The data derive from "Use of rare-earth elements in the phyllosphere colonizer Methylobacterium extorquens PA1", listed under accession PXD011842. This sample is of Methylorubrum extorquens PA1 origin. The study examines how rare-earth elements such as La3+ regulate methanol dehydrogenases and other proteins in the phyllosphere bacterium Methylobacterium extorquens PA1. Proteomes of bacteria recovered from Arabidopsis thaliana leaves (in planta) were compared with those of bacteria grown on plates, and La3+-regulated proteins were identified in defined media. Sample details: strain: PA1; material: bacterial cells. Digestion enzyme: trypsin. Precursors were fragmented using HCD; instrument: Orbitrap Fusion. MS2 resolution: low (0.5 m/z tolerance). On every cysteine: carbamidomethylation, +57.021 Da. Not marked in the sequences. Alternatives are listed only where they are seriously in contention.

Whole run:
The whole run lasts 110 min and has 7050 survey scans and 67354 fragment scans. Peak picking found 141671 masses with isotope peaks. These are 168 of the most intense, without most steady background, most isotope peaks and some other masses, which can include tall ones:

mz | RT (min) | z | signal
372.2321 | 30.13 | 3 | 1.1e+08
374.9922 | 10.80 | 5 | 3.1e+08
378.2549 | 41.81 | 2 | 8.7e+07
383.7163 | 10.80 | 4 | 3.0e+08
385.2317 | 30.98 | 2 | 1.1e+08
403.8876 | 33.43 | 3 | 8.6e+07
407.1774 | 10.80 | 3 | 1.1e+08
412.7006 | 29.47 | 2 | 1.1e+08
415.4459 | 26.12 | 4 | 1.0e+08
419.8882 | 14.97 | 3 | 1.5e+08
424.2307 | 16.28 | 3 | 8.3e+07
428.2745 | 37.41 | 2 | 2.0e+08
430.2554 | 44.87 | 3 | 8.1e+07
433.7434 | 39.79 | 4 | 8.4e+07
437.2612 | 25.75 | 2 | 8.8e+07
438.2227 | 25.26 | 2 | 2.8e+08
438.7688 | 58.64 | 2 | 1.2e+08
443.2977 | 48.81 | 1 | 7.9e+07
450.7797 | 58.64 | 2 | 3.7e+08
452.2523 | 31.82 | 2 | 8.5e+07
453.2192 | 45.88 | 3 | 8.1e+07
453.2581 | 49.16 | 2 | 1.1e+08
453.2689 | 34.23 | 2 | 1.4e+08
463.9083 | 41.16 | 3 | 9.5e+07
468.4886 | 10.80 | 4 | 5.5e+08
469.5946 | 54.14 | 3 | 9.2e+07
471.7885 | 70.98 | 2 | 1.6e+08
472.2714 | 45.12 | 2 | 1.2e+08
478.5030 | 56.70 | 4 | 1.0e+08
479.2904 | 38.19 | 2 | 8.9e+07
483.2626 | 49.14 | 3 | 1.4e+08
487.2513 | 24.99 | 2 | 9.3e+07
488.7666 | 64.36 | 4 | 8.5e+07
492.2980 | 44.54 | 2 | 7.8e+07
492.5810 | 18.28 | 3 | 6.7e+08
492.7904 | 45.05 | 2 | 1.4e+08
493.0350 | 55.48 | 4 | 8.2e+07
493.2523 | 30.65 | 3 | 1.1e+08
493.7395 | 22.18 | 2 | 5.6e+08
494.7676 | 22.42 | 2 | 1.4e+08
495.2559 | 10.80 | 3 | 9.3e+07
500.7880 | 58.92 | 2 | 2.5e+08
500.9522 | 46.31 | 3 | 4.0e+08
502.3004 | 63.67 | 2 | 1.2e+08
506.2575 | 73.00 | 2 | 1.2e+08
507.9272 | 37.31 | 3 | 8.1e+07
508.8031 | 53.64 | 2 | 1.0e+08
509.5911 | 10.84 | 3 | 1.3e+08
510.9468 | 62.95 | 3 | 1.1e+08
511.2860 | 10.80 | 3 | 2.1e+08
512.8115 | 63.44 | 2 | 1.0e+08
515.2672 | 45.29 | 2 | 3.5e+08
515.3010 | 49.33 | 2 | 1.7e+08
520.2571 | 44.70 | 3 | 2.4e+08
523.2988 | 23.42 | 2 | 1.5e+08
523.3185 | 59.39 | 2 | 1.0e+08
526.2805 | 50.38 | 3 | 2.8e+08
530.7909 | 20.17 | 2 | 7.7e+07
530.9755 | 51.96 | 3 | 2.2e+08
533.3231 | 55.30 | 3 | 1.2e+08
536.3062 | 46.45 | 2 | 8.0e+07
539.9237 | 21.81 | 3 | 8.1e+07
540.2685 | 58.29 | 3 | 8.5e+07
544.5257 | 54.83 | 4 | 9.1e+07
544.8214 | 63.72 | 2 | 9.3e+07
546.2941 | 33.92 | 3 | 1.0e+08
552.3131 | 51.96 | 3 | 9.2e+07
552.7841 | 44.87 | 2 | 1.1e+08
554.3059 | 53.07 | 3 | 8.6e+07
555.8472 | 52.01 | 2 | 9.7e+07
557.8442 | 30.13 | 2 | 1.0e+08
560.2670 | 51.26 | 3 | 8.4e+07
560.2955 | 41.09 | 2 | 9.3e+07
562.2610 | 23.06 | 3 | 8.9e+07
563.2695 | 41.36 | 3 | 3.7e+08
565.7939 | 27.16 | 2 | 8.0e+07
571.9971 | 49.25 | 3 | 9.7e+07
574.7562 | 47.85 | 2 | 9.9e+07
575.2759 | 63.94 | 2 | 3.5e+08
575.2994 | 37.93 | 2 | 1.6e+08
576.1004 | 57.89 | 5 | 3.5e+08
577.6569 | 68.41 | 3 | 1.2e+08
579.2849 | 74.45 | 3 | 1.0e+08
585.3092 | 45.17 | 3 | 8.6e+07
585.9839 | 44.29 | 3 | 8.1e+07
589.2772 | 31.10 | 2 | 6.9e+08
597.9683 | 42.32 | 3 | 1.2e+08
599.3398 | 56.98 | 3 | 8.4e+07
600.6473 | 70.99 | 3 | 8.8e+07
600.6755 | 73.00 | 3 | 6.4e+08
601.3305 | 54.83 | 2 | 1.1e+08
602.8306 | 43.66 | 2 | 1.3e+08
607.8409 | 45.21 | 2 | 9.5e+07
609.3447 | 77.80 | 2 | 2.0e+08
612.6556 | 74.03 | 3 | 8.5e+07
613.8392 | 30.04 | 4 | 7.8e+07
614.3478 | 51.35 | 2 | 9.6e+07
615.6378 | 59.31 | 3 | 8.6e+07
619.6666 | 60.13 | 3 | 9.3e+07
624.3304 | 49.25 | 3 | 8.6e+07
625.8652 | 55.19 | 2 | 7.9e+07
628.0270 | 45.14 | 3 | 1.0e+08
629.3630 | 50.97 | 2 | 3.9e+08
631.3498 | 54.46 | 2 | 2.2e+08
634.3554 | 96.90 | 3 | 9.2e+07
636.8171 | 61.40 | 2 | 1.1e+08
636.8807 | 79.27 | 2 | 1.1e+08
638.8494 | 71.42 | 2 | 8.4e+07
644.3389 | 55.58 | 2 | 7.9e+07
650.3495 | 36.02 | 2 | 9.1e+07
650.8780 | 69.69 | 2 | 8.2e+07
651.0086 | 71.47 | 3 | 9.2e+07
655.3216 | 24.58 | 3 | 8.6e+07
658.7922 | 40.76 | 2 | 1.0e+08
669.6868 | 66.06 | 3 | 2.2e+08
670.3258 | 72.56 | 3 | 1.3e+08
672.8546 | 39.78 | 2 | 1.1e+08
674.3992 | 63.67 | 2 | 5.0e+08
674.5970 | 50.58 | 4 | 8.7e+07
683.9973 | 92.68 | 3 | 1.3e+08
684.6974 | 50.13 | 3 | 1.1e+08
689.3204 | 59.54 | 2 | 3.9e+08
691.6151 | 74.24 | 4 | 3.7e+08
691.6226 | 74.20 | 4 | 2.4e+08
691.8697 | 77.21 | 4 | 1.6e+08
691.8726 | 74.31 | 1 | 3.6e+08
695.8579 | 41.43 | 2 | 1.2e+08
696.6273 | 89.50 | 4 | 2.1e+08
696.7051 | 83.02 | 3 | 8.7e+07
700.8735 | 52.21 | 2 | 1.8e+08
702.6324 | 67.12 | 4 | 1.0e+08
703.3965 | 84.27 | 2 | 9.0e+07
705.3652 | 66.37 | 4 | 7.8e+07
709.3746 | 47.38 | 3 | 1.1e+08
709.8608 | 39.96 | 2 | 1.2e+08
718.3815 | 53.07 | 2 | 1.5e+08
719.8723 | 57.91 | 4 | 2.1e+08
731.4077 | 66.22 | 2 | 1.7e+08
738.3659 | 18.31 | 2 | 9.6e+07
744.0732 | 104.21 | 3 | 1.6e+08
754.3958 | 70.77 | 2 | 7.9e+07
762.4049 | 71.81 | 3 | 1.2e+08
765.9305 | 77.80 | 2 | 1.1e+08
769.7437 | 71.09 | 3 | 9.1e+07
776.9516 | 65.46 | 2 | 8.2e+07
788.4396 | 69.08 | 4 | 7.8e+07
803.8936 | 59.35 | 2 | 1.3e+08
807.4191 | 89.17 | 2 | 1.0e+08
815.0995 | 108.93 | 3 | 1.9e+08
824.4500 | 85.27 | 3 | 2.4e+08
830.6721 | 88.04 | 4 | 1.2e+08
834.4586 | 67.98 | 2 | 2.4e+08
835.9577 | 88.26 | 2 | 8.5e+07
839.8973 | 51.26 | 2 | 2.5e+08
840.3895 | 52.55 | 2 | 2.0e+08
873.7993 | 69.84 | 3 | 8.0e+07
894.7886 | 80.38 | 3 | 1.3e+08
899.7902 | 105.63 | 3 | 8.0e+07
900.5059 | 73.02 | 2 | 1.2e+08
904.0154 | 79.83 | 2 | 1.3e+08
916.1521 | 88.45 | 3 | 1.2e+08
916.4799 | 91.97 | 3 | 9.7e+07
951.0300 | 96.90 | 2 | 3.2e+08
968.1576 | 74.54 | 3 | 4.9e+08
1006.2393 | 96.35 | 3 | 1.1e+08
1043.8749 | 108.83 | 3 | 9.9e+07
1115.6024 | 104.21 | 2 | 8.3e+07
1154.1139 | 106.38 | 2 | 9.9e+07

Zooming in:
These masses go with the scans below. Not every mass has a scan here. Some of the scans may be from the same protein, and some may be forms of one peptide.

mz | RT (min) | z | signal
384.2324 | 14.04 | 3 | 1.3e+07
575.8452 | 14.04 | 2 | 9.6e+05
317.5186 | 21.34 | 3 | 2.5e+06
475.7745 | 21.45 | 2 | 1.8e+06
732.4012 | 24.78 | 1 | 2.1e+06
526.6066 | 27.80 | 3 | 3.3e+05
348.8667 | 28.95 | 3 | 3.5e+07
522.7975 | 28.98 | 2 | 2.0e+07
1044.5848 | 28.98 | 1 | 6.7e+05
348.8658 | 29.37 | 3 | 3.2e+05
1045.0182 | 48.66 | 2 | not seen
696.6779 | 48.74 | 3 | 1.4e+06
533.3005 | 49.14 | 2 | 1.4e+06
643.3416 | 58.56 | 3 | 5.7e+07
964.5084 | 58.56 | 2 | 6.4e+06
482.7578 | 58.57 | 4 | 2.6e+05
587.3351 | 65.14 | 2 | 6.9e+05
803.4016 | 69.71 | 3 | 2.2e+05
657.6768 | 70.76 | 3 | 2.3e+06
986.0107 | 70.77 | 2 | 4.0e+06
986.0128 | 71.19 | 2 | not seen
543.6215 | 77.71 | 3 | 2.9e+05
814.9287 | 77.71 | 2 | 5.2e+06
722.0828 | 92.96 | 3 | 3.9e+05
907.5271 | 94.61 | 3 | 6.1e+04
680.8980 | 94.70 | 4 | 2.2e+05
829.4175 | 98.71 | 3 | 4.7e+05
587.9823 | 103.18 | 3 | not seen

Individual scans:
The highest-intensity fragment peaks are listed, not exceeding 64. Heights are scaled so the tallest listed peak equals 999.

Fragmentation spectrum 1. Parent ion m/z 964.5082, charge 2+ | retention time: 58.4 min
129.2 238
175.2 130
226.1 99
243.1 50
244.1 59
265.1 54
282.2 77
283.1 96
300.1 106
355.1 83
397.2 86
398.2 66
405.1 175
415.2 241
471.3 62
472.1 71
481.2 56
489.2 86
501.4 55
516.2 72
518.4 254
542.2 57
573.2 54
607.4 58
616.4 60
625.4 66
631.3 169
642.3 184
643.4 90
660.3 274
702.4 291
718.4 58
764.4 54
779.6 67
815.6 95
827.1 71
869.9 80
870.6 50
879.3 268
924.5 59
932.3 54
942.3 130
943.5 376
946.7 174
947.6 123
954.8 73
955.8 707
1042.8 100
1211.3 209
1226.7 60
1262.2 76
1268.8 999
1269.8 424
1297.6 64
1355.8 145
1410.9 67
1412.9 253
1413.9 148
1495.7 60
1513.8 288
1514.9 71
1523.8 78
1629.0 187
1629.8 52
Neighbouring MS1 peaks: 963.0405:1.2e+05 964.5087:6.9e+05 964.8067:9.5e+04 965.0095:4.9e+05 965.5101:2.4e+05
Interpretation: GNKDTGSPEVQIAILTER
Confidence: confident, 99%
Competing matches: none
From: Small ribosomal subunit protein uS15 (rpsO, A9W8P9, Methylorubrum extorquens)
Assignments: 175.2: y1, 405.1: y3, 518.4: y4, 631.3: y5, 702.4: y6, 815.6: y7, 943.5: y8, 1042.8: y9, 1268.8: y11, 1355.8: y12, 1412.9: y13, 1513.8: y14, 1629.0: y15, 879.3: y16 2+, 300.1: b3, 415.2: b4, 516.2: b5, 573.2: b6, 660.3: b7, 1226.7: b12, 1297.6: b13, 1410.9: b14, 1523.8: b15, 501.4: y4-NH3, 282.2: b3-H2O, 283.1: b3-NH3, 397.2: b4-H2O, 642.3: b7-H2O, 955.8: prec-H2O 2+, 643.4: b7-H2O isotope, 1269.8: y11 isotope, 1413.9: y13 isotope, 1514.9: y14 isotope, 1629.8: y15 isotope

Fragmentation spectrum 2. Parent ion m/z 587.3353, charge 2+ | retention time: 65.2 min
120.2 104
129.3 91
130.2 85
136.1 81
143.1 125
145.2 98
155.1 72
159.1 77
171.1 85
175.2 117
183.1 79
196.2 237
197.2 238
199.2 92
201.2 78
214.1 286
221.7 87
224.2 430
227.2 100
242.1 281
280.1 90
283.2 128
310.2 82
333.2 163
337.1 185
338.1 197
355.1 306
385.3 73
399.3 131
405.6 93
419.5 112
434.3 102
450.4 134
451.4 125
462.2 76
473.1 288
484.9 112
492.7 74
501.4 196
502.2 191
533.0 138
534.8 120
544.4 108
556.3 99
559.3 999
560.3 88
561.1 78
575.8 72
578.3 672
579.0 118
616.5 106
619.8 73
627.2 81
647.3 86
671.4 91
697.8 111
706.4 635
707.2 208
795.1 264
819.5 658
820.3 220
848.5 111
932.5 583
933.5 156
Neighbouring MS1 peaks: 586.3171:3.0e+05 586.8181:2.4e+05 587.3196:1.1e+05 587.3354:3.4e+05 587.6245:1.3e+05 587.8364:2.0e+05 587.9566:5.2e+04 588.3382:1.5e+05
Interpretation: QLIIFPEGTR
Confidence: confident, 99%
Competing matches: none
From: 1-acyl-sn-glycerol-3-phosphate acyltransferase (BK022_10400, A0A1S1P637, Methylorubrum extorquens)
Assignments: 175.2: y1, 333.2: y3, 462.2: y4, 559.3: y5, 280.1: y5 2+, 706.4: y6, 819.5: y7, 932.5: y8, 242.1: b2, 355.1: b3, 224.2: b2-H2O, 450.4: b4-H2O, 214.1: a2, 578.3: prec-H2O 2+, 120.2: F immonium, 560.3: y5 isotope, 707.2: y6 isotope, 933.5: y8 isotope

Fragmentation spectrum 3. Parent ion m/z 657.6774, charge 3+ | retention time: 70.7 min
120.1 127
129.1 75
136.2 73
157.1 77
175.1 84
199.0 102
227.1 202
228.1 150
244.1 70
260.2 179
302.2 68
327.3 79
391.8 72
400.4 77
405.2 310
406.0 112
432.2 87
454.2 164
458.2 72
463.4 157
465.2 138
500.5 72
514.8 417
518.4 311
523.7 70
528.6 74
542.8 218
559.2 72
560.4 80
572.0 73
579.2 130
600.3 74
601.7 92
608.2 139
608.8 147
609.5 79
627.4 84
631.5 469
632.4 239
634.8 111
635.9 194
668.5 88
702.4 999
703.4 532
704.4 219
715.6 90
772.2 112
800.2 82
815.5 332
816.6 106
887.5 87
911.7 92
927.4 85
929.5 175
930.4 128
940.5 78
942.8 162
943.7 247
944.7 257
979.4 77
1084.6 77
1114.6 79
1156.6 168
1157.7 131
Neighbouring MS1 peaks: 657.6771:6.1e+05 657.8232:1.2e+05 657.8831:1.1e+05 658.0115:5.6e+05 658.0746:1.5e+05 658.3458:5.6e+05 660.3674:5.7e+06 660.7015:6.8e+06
Relative to scan 1, this peptide measures about 43.01 Da heavier. Recurring here: that scan's y1, y3, y4, y5, y6 and y8. Shifted by that mass: that scan's b4 to 458.2, b5 to 559.2.
Interpretation: (carb)-GNKDTGSPEVQIAILTER
Confidence: probable, 85%
Competing matches: none
From: Small ribosomal subunit protein uS15 (rpsO, A9W8P9, Methylorubrum extorquens)
Assignments: 175.1: y1, 405.2: y3, 518.4: y4, 631.5: y5, 702.4: y6, 943.7: y8, 634.8: y11 2+, 458.2: b4, 559.2: b5, 929.5: b9, 465.2: b9 2+, 514.8: b10 2+, 1156.6: b11, 579.2: b11 2+, 157.1: y1-H2O, 500.5: y4-H2O, 406.0: y3 isotope, 632.4: y5 isotope, 930.4: b9 isotope, 1157.7: b11 isotope

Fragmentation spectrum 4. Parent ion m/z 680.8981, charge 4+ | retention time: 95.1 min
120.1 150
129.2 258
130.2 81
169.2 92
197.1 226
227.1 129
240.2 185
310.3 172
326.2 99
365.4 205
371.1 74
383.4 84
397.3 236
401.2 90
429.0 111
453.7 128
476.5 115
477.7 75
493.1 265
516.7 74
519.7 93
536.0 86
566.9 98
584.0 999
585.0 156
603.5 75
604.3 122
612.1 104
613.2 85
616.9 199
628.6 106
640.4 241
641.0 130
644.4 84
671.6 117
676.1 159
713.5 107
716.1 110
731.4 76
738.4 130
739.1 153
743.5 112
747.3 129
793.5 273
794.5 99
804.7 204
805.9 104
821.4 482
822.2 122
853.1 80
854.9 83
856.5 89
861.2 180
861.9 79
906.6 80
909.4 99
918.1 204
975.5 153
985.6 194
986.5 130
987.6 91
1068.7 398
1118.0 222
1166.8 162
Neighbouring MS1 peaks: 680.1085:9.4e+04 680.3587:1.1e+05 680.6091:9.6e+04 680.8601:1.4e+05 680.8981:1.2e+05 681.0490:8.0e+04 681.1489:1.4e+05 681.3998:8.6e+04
Interpretation: RMPGTTVIEFLPVIPPGLARPAFLK
Confidence: confident, 99%
Competing matches: none
From: 1-acyl-sn-glycerol-3-phosphate acyltransferase (BK022_10400, A0A1S1P637, Methylorubrum extorquens)
Assignments: 731.4: y6, 1166.8: y11, 584.0: y11 2+, 640.4: y12 2+, 738.4: y14 2+, 644.4: b6, 743.5: b7, 856.5: b8, 429.0: b8 2+, 985.6: b9, 566.9: b10 2+, 821.4: b23 3+, 129.2: a1 or y1-H2O, 120.1: F immonium, 986.5: b9 isotope

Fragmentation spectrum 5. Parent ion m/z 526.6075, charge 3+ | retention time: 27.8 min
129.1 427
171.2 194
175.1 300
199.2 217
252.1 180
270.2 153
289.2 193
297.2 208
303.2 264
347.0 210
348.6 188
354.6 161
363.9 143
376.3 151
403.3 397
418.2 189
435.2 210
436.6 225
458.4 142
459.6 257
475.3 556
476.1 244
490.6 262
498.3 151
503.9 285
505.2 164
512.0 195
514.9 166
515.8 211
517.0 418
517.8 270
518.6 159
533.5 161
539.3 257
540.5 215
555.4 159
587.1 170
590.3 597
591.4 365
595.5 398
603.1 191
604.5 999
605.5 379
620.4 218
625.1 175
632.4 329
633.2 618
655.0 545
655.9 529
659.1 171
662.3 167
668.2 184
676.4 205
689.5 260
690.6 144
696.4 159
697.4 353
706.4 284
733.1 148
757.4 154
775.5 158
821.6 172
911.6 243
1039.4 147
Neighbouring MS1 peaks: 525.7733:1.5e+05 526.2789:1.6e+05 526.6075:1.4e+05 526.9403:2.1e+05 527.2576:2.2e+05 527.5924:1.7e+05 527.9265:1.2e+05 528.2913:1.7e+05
Interpretation: LGVTPAQGEGEGAVHR
Confidence: confident, 99%
Competing matches: none
From: Protein nucleotidyltransferase YdiU (ydiU, A0AAX3WEK2, Methylorubrum extorquens)
Assignments: 175.1: y1, 668.2: y6, 911.6: y9, 604.5: y12 2+, 403.3: y12 3+, 655.0: y13 2+, 733.1: y15 2+, 171.2: b2, 252.1: b3-H2O, 706.4: b8-H2O, 539.3: y5 or b6, 1039.4: y10 or b11

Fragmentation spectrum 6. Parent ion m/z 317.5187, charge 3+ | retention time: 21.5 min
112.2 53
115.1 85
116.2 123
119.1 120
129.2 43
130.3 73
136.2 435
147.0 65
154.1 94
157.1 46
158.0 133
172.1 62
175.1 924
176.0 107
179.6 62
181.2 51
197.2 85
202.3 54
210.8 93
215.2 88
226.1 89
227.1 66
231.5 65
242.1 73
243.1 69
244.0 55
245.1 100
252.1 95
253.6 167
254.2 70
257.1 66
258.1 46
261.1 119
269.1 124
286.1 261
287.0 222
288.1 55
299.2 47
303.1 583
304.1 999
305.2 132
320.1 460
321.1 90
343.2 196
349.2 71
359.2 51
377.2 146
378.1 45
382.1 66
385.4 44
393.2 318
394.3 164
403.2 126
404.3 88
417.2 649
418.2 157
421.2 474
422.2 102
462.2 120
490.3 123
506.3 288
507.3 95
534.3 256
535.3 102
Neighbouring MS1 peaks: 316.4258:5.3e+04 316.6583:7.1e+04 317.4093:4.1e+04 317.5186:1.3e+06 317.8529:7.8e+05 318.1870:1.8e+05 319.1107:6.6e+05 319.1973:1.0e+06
Interpretation: YRTLIER
Confidence: confident, 99%
Competing matches: none
From: Small ribosomal subunit protein uS15 (rpsO, A9W8P9, Methylorubrum extorquens)
Assignments: 175.1: y1, 304.1: y2, 417.2: y3, 320.1: b2, 421.2: b3, 534.3: b4, 157.1: y1-H2O, 158.0: y1-NH3, 286.1: y2-H2O, 303.1: b2-NH3, 403.2: b3-H2O, 393.2: a3, 136.2: Y immonium, 418.2: y3 isotope, 422.2: b3 isotope, 535.3: b4 isotope

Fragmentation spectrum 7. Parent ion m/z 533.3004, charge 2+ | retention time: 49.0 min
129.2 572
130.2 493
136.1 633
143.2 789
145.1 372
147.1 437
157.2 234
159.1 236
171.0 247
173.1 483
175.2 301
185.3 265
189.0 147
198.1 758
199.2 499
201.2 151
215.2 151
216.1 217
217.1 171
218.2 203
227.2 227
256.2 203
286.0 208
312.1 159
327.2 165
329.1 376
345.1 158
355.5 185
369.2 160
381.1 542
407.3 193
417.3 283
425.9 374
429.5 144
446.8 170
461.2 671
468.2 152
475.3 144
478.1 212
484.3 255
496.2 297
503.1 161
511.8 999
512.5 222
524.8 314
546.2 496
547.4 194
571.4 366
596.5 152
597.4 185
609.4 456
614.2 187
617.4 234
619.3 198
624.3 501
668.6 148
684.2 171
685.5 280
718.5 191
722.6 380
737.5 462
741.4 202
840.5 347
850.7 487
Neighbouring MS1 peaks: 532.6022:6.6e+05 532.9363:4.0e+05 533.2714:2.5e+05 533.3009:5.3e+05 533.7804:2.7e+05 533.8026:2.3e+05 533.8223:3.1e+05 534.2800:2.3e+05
Interpretation: (carb)-TALIKDYAK
Confidence: probable, 90%
Competing matches: none
From: Small ribosomal subunit protein uS15 (rpsO, A9W8P9, Methylorubrum extorquens)
Assignments: 147.1: y1, 218.2: y2, 381.1: y3, 496.2: y4, 624.3: y5, 737.5: y6, 369.2: y6 2+, 850.7: y7, 425.9: y7 2+, 145.1: b1, 216.1: b2, 329.1: b3, 685.5: b6, 129.2: y1-H2O, 201.2: y2-NH3, 198.1: b2-H2O, 136.1: Y immonium

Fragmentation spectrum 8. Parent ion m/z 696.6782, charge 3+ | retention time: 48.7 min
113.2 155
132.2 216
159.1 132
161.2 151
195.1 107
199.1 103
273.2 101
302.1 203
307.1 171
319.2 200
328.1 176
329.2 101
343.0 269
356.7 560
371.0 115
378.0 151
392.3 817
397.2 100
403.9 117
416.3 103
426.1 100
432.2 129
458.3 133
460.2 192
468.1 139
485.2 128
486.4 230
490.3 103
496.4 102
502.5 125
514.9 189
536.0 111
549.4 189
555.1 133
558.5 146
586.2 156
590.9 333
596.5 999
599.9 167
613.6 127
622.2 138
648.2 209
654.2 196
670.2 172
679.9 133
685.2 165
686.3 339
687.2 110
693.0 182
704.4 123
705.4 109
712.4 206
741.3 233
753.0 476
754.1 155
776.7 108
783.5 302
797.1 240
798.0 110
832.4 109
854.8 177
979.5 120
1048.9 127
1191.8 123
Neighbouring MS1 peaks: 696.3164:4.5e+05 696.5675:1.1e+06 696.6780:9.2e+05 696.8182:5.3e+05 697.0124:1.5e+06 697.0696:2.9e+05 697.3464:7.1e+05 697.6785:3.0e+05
Interpretation: HGHPIAVAMGGSTPAPETSGTL
Confidence: probable, 90%
Competing matches: none
From: 1-acyl-sn-glycerol-3-phosphate acyltransferase (BK022_10400, A0A1S1P637, Methylorubrum extorquens)
Assignments: 132.2: y1, 704.4: y7, 195.1: b2, 712.4: b7, 356.7: b7 2+, 783.5: b8, 392.3: b8 2+, 486.4: b10 2+, 514.9: b11 2+, 558.5: b12 2+, 693.0: b15 2+, 741.3: b16 2+, 549.4: b12-H2O 2+, 599.9: b13-H2O 2+, 797.1: b17-H2O 2+

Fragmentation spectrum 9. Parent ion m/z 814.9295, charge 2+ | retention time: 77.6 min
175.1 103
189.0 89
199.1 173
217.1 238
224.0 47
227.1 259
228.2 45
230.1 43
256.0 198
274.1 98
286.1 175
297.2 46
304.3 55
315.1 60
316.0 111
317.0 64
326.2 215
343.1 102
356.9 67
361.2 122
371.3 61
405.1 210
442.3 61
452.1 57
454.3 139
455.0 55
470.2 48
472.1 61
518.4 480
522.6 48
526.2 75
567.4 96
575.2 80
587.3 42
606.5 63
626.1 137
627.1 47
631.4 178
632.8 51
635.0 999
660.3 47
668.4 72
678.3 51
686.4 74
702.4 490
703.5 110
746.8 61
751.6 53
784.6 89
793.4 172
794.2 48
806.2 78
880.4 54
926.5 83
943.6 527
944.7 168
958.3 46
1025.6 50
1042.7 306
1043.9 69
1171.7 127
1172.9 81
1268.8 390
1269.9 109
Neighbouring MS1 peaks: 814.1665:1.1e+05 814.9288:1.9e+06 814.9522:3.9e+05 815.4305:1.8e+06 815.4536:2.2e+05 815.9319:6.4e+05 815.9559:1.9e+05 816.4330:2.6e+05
Relative to scan 1, the neutral mass is about 299.16 Da lighter. Recurring here: that scan's y1, y3, y4, y5, y6, y8, y9 and y11. Moved by the same mass: scan 1's b5 to 217.1 (b2 here), b6 to 274.1 (b3 here), b7 to 361.2 (b4 here).
Interpretation: DTGSPEVQIAILTER
Confidence: confident, 99%
Competing matches: none
From: Small ribosomal subunit protein uS15 (rpsO, A9W8P9, Methylorubrum extorquens)
Assignments: 175.1: y1, 304.3: y2, 405.1: y3, 518.4: y4, 631.4: y5, 702.4: y6, 943.6: y8, 1042.7: y9, 1171.7: y10, 1268.8: y11, 635.0: y11 2+, 678.3: y12 2+, 217.1: b2, 274.1: b3, 361.2: b4, 587.3: b6, 686.4: b7, 286.1: y2-H2O, 926.5: y8-NH3, 1025.6: y9-NH3, 626.1: y11-H2O 2+, 199.1: b2-H2O, 256.0: b3-H2O, 343.1: b4-H2O, 668.4: b7-H2O, 189.0: a2, 703.5: y6 isotope, 944.7: y8 isotope, 1043.9: y9 isotope, 1269.9: y11 isotope

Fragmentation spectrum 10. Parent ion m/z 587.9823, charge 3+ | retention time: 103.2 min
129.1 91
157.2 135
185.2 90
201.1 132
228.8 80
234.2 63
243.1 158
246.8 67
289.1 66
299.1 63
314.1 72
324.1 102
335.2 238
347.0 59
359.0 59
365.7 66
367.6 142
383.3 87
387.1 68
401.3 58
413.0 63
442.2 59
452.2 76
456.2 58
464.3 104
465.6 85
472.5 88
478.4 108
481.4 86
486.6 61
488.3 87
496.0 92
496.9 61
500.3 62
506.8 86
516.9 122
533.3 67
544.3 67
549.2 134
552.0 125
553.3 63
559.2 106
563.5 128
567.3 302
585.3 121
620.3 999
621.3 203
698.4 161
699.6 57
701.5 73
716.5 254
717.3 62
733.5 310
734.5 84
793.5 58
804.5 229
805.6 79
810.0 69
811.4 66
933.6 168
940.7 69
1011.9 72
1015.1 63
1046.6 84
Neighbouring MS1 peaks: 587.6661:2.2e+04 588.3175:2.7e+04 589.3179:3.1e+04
Interpretation: EVLATAMLEALGVETSK
Confidence: confident, 99%
Competing matches: none
From: Protein nucleotidyltransferase YdiU (ydiU, A0AAX3WEK2, Methylorubrum extorquens)
Assignments: 234.2: y2, 335.2: y3, 464.3: y4, 620.3: y6, 733.5: y7, 367.6: y7 2+, 804.5: y8, 933.6: y9, 1046.6: y10, 585.3: b6, 716.5: b7, 567.3: b6-H2O, 698.4: b7-H2O, 201.1: a2, 621.3: y6 isotope, 699.6: b7-H2O isotope, 717.3: b7 isotope, 734.5: y7 isotope, 805.6: y8 isotope

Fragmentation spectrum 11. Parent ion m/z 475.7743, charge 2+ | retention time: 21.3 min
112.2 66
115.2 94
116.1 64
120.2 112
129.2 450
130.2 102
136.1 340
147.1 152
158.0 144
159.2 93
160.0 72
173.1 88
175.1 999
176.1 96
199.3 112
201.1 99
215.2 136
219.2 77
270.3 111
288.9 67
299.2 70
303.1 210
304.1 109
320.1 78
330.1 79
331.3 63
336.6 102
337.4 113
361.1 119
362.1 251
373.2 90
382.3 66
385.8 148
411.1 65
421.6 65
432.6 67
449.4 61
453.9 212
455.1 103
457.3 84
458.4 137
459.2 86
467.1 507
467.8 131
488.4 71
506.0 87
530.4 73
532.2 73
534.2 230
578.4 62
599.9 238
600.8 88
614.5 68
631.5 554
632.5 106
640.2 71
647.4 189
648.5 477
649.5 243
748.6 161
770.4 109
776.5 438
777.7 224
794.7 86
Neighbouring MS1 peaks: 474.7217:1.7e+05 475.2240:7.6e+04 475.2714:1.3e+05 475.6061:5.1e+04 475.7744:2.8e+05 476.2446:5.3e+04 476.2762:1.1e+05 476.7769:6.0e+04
Same neutral mass as scan 6, in a different charge state and at about the same time. Recurring here: scan 6's b2, b4 and y1.
Interpretation: YRTLIER
Confidence: probable, 95%
Competing matches: none
From: Small ribosomal subunit protein uS15 (rpsO, A9W8P9, Methylorubrum extorquens)
Assignments: 175.1: y1, 530.4: y4, 631.5: y5, 320.1: b2, 534.2: b4, 647.4: b5, 776.5: b6, 158.0: y1-NH3, 614.5: y5-NH3, 303.1: b2-NH3, 467.1: prec-H2O 2+, 632.5: y5 isotope, 777.7: b6 isotope

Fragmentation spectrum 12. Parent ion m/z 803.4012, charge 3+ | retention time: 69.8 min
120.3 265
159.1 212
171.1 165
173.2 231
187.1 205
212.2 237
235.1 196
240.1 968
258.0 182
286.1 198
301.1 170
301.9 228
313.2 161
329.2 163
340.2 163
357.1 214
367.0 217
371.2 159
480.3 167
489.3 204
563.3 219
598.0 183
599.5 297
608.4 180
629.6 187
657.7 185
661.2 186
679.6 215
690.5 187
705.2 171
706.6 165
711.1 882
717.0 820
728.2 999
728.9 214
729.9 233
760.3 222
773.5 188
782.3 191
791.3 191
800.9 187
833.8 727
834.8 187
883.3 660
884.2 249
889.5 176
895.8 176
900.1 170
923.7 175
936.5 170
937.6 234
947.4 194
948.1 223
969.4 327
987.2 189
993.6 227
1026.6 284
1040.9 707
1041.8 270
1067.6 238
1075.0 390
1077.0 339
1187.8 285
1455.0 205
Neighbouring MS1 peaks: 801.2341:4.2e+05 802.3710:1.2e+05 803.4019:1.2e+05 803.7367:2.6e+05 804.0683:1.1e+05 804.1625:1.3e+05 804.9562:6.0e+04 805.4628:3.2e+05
Interpretation: GTVAGEEYFPLGHTQFNSVINK
Confidence: probable, 90%
Competing matches: none
From: Urea ABC transporter substrate-binding protein (urtA, A0AAX3WAG2, Methylorubrum extorquens)
Assignments: 1187.8: y10, 679.6: y12 2+, 728.2: y13 2+, 883.3: y15 2+, 947.4: y16 2+, 1040.9: y18 2+, 159.1: b2, 258.0: b3, 329.2: b4, 240.1: b3-H2O, 936.5: b9-H2O, 120.3: F immonium

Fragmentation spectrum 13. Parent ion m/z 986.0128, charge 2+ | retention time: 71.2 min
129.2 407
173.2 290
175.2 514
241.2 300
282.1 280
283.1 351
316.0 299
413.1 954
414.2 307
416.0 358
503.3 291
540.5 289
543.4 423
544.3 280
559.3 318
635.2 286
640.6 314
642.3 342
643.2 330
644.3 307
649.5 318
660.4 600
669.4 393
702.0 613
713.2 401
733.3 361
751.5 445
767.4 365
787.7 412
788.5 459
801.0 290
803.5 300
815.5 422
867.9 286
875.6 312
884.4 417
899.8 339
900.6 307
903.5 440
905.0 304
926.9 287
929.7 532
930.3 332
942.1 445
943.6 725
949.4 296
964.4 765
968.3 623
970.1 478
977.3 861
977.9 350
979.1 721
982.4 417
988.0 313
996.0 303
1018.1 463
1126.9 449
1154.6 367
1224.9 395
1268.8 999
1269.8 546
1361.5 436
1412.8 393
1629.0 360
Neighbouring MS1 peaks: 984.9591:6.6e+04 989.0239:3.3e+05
Interpretation: (carb)-GNKDTGSPEVQIAILTER
Confidence: unlikely, 35%
Competing matches: GNK(carb)DTGSPEVQIAILTER - unlikely, 30%
From: Small ribosomal subunit protein uS15 (rpsO, A9W8P9, Methylorubrum extorquens), if the peptide is right
Assignments, assuming the first: 175.2: y1, 815.5: y7, 943.6: y8, 1268.8: y11, 635.2: y11 2+, 1412.8: y13, 1629.0: y15, 559.3: b5, 929.7: b9, 977.3: prec-H2O 2+

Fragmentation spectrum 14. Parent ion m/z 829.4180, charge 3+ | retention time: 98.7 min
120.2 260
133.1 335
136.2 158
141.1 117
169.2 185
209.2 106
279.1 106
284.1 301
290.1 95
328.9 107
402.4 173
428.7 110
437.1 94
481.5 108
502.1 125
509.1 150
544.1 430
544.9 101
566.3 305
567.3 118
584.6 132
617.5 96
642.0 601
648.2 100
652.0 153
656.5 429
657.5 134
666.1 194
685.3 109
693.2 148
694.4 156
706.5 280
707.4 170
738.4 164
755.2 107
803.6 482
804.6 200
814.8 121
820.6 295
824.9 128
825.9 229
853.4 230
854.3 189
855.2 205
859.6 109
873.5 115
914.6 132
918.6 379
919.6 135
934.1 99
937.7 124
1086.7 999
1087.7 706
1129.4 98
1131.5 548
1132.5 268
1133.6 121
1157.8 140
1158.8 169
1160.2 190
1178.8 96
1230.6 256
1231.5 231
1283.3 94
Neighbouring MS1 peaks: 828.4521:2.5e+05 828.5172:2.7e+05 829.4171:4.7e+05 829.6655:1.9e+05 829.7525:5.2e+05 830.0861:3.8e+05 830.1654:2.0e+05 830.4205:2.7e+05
Interpretation: HADLGPDFYDVVAPADFPSAILR
Confidence: confident, 99%
Competing matches: none
From: Protein nucleotidyltransferase YdiU (ydiU, A0AAX3WEK2, Methylorubrum extorquens)
Assignments: 656.5: y6, 328.9: y6 2+, 803.6: y7, 402.4: y7 2+, 918.6: y8, 1086.7: y10, 544.1: y10 2+, 1157.8: y11, 209.2: b2, 437.1: b4, 706.5: b7, 853.4: b8, 509.1: b9 2+, 1131.5: b10, 566.3: b10 2+, 1230.6: b11, 120.2: F immonium, 136.2: Y immonium, 657.5: y6 isotope, 804.6: y7 isotope, 919.6: y8 isotope, 1087.7: y10 isotope, 1132.5: b10 isotope, 1231.5: b11 isotope

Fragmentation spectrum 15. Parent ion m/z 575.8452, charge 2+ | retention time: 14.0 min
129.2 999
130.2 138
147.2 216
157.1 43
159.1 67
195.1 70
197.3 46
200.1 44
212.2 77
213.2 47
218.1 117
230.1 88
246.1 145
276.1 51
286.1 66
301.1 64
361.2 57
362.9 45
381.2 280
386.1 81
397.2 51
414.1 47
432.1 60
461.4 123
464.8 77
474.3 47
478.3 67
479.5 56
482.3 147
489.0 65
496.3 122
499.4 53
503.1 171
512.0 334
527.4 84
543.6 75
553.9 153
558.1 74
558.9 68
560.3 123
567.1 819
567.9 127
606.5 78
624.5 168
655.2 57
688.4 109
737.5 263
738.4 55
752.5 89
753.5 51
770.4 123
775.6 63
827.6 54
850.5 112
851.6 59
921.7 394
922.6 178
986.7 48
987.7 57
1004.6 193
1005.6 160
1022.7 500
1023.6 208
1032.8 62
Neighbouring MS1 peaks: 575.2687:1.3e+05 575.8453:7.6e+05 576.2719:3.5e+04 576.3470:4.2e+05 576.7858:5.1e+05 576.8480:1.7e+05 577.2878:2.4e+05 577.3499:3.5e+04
Compared with scan 7, the neutral mass is about 85.09 Da heavier. Shared peaks include that scan's y1, y2, y3, y4, y5, y6 and y7. Moved by the same mass: scan 7's b1 to 230.1 (b2 here), b2 to 301.1 (b3 here), b3 to 414.1 (b4 here), b6 to 770.4 (b7 here).
Interpretation: KTALIKDYAK
Confidence: confident, 99%
Competing matches: none
From: Small ribosomal subunit protein uS15 (rpsO, A9W8P9, Methylorubrum extorquens)
Assignments: 147.2: y1, 218.1: y2, 381.2: y3, 496.3: y4, 624.5: y5, 737.5: y6, 850.5: y7, 921.7: y8, 461.4: y8 2+, 1022.7: y9, 512.0: y9 2+, 230.1: b2, 301.1: b3, 414.1: b4, 527.4: b5, 770.4: b7, 1004.6: b9, 129.2: y1-H2O, 478.3: y4-H2O, 212.2: b2-H2O, 397.2: b4-NH3, 752.5: b7-H2O, 986.7: b9-H2O, 987.7: b9-NH3, 499.4: a5, 386.1: a4 or b7 2+, 503.1: b9 2+ or y9-H2O 2+, 567.1: prec-H2O 2+, 738.4: y6 isotope, 851.6: y7 isotope, 922.6: y8 isotope, 1023.6: y9 isotope

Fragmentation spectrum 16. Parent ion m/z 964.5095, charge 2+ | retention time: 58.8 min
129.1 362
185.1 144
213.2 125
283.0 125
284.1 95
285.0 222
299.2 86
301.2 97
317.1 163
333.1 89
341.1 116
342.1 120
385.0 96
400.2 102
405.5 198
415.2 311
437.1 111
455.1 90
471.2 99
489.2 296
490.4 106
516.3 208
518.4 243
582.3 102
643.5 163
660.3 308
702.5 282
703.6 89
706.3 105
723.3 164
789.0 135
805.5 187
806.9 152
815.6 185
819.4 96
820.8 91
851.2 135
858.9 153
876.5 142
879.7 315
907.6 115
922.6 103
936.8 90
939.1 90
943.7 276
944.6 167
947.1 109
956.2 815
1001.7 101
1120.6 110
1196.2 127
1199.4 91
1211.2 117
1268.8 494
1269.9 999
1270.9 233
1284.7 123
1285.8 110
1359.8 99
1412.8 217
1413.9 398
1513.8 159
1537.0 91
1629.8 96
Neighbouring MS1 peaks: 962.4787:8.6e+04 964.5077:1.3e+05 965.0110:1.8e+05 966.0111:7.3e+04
The same precursor as scan 1 and at about the same time. Shared peaks include that scan's b7, y4, y6, y7, y8, y11, y13 and y14.
Interpretation: GNKDTGSPEVQIAILTER
Confidence: probable, 90%
Competing matches: none
From: Small ribosomal subunit protein uS15 (rpsO, A9W8P9, Methylorubrum extorquens)
Assignments: 518.4: y4, 702.5: y6, 815.6: y7, 943.7: y8, 1268.8: y11, 1412.8: y13, 1513.8: y14, 415.2: b4, 516.3: b5, 660.3: b7, 703.6: y6 isotope, 944.6: y8 isotope

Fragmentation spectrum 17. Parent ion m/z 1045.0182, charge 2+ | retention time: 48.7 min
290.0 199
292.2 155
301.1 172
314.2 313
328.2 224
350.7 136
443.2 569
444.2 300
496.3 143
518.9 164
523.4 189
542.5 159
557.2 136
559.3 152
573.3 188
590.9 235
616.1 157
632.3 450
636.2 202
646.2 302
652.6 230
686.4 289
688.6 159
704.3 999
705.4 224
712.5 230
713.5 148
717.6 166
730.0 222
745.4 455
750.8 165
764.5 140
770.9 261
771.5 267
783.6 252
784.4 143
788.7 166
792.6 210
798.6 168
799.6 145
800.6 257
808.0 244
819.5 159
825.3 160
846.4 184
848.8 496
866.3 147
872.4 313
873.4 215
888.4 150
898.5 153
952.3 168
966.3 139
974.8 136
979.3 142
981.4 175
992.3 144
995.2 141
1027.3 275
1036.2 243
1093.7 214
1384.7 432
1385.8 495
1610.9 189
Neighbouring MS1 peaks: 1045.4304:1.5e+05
Interpretation: HGHPIAVAMGGSTPAPETSGTL as its M+1 isotope
Confidence: possible, 55%
Competing matches: none
From: 1-acyl-sn-glycerol-3-phosphate acyltransferase (BK022_10400, A0A1S1P637, Methylorubrum extorquens), if the peptide is right
Assignments: 290.0: y3, 704.3: y7, 872.4: y9, 542.5: b5, 712.5: b7, 783.6: b8, 1384.7: b15, 1610.9: b17, 686.4: y7-H2O, 314.2: b3-H2O, 705.4: y7 isotope, 784.4: b8 isotope, 873.4: y9 isotope

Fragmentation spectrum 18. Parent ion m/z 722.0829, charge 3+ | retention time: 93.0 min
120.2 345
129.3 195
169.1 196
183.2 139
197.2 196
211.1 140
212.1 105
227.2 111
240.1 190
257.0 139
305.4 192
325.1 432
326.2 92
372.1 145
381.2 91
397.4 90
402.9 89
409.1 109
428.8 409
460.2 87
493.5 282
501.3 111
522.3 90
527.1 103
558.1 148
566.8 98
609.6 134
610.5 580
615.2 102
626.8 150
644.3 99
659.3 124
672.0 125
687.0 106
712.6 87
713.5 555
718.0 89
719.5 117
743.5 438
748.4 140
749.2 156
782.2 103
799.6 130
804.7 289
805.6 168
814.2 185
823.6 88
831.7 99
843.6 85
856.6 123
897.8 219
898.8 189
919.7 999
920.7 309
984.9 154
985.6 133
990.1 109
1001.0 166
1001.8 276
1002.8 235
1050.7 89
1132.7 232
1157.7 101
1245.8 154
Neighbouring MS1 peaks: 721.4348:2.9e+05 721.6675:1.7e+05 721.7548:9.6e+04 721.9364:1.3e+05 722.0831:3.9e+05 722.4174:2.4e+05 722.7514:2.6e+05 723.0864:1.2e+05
Relative to scan 4, the neutral mass is about 556.34 Da lighter. Shared peaks include scan 4's b6, b7, b8, b8 2+, b9 and b10 2+. Shifted by that mass: scan 4's y11 to 610.5 (y6 here).
Interpretation: RMPGTTVIEFLPVIPPGLAR
Confidence: probable, 90%
Competing matches: none
From: 1-acyl-sn-glycerol-3-phosphate acyltransferase (BK022_10400, A0A1S1P637, Methylorubrum extorquens)
Assignments: 610.5: y6, 919.7: y9, 644.3: b6, 743.5: b7, 856.6: b8, 428.8: b8 2+, 985.6: b9, 493.5: b9 2+, 1132.7: b10, 566.8: b10 2+, 1245.8: b11, 672.0: b12 2+, 558.1: b10-H2O 2+, 712.6: b13-H2O 2+, 129.3: a1, 120.2: F immonium, 920.7: y9 isotope

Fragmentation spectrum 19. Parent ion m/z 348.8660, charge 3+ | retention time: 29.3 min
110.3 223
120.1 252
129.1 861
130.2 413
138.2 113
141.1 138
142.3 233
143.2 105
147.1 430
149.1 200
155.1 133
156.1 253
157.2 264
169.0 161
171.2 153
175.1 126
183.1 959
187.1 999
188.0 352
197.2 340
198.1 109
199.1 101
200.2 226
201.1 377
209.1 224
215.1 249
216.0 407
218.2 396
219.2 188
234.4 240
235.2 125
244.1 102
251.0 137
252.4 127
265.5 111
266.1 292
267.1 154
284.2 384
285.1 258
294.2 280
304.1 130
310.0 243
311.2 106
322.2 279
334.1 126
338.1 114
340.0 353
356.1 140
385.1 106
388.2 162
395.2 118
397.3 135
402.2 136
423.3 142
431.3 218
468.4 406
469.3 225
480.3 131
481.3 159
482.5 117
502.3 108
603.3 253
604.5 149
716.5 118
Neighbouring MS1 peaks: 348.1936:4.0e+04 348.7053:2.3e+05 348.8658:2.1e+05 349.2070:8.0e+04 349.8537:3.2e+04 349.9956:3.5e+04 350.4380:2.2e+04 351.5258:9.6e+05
Interpretation: ITNLTAHFK
Confidence: confident, 99%
Competing matches: none
From: Small ribosomal subunit protein uS15 (rpsO, A9W8P9, Methylorubrum extorquens)
Assignments: 147.1: y1, 294.2: y2, 431.3: y3, 502.3: y4, 603.3: y5, 716.5: y6, 215.1: b2, 129.1: y1-H2O, 197.2: b2-H2O, 187.1: a2, 110.3: H immonium, 120.1: F immonium

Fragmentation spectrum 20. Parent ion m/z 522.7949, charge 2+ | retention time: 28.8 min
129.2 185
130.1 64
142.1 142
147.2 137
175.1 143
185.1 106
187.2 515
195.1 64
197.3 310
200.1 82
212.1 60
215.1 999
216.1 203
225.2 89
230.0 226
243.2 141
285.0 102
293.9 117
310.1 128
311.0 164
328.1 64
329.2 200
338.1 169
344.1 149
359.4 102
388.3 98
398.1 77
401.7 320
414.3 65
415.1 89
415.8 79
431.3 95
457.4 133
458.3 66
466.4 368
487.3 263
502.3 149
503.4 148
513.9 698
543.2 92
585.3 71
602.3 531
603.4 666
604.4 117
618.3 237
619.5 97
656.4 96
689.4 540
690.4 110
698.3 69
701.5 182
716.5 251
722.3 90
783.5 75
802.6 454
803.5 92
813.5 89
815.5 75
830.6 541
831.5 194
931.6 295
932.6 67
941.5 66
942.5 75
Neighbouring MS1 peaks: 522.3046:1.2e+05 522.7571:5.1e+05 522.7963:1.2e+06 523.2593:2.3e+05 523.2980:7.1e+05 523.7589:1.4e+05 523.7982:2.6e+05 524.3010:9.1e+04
The same neutral mass as scan 19, at another charge. Recurring here: that scan's b2, y1, y3, y4, y5 and y6.
Interpretation: ITNLTAHFK
Confidence: confident, 99%
Competing matches: none
From: Small ribosomal subunit protein uS15 (rpsO, A9W8P9, Methylorubrum extorquens)
Assignments: 147.2: y1, 431.3: y3, 502.3: y4, 603.4: y5, 716.5: y6, 830.6: y7, 415.8: y7 2+, 931.6: y8, 466.4: y8 2+, 215.1: b2, 329.2: b3, 543.2: b5, 129.2: y1-H2O, 585.3: y5-H2O, 698.3: y6-H2O, 813.5: y7-NH3, 197.3: b2-H2O, 187.2: a2, 513.9: prec-H2O 2+, 604.4: y5 isotope, 831.5: y7 isotope, 932.6: y8 isotope

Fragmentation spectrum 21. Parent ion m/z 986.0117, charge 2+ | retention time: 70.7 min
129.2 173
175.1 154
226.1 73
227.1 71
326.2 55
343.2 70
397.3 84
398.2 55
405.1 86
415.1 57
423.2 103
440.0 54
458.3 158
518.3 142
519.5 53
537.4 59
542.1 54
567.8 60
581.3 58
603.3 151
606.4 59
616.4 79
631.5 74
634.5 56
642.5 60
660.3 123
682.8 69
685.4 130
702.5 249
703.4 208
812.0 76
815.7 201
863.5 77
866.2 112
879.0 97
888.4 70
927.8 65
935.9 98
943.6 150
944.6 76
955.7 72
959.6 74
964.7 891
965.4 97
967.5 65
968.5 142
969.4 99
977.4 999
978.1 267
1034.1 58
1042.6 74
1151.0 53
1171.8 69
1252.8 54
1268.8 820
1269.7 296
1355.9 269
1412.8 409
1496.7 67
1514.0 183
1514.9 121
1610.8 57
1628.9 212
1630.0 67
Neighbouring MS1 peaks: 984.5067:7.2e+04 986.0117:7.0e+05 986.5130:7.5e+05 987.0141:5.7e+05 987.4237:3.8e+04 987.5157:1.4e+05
Interpretation: no confident match

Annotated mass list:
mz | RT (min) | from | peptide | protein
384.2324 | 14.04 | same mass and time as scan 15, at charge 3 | KTALIKDYAK | rpsO
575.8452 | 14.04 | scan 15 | KTALIKDYAK | rpsO
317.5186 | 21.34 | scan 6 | YRTLIER | rpsO
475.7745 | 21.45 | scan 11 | YRTLIER | rpsO
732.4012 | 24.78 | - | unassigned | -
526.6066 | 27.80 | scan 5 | LGVTPAQGEGEGAVHR | ydiU
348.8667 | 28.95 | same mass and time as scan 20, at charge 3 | ITNLTAHFK | rpsO
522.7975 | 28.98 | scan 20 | ITNLTAHFK | rpsO
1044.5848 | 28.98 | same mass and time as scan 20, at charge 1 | ITNLTAHFK | rpsO
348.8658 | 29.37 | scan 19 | ITNLTAHFK | rpsO
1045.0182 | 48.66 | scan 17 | HGHPIAVAMGGSTPAPETSGTL as its M+1 isotope (uncertain) | 1-acyl-sn-glycerol-3-phosphate acyltransferase (A0A1S1P637), if the peptide is right
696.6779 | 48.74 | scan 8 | HGHPIAVAMGGSTPAPETSGTL | 1-acyl-sn-glycerol-3-phosphate acyltransferase (A0A1S1P637)
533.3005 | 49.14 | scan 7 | (carb)-TALIKDYAK | rpsO
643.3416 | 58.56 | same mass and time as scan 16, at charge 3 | GNKDTGSPEVQIAILTER | rpsO
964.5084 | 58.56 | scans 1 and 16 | GNKDTGSPEVQIAILTER | rpsO
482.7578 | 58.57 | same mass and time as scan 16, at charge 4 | GNKDTGSPEVQIAILTER | rpsO
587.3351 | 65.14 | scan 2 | QLIIFPEGTR | 1-acyl-sn-glycerol-3-phosphate acyltransferase (A0A1S1P637)
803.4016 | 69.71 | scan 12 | GTVAGEEYFPLGHTQFNSVINK | urtA
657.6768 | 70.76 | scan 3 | (carb)-GNKDTGSPEVQIAILTER | rpsO
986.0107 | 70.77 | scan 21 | unassigned | -
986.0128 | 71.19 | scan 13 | (carb)-GNKDTGSPEVQIAILTER (only a guess) | rpsO, if the peptide is right
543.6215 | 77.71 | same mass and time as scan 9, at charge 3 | DTGSPEVQIAILTER | rpsO
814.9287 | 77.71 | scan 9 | DTGSPEVQIAILTER | rpsO
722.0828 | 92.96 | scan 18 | RMPGTTVIEFLPVIPPGLAR | 1-acyl-sn-glycerol-3-phosphate acyltransferase (A0A1S1P637)
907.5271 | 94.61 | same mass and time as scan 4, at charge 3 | RMPGTTVIEFLPVIPPGLARPAFLK | 1-acyl-sn-glycerol-3-phosphate acyltransferase (A0A1S1P637)
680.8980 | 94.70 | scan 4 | RMPGTTVIEFLPVIPPGLARPAFLK | 1-acyl-sn-glycerol-3-phosphate acyltransferase (A0A1S1P637)
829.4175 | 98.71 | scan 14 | HADLGPDFYDVVAPADFPSAILR | ydiU
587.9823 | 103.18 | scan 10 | EVLATAMLEALGVETSK | ydiU

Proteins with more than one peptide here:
- Scans 1, 3, 6, 7, 9, 11, 15, 16, 19 and 20: 6 peptides of Small ribosomal subunit protein uS15 (rpsO, A9W8P9, Methylorubrum extorquens). These scans cover residues 8-44 and 78-84 of its 89 residues. Scan 13 may belong here too.
- Scans 2, 4, 8 and 18: 4 peptides of 1-acyl-sn-glycerol-3-phosphate acyltransferase (BK022_10400, A0A1S1P637, Methylorubrum extorquens). These scans cover residues 143-152, 194-218 and 242-263 of its 263 residues. Scan 17 may belong here too.
- Scans 5, 10 and 14: 3 peptides of Protein nucleotidyltransferase YdiU (ydiU, A0AAX3WEK2, Methylorubrum extorquens). These scans cover residues 29-51, 153-169 and 361-376 of its 498 residues.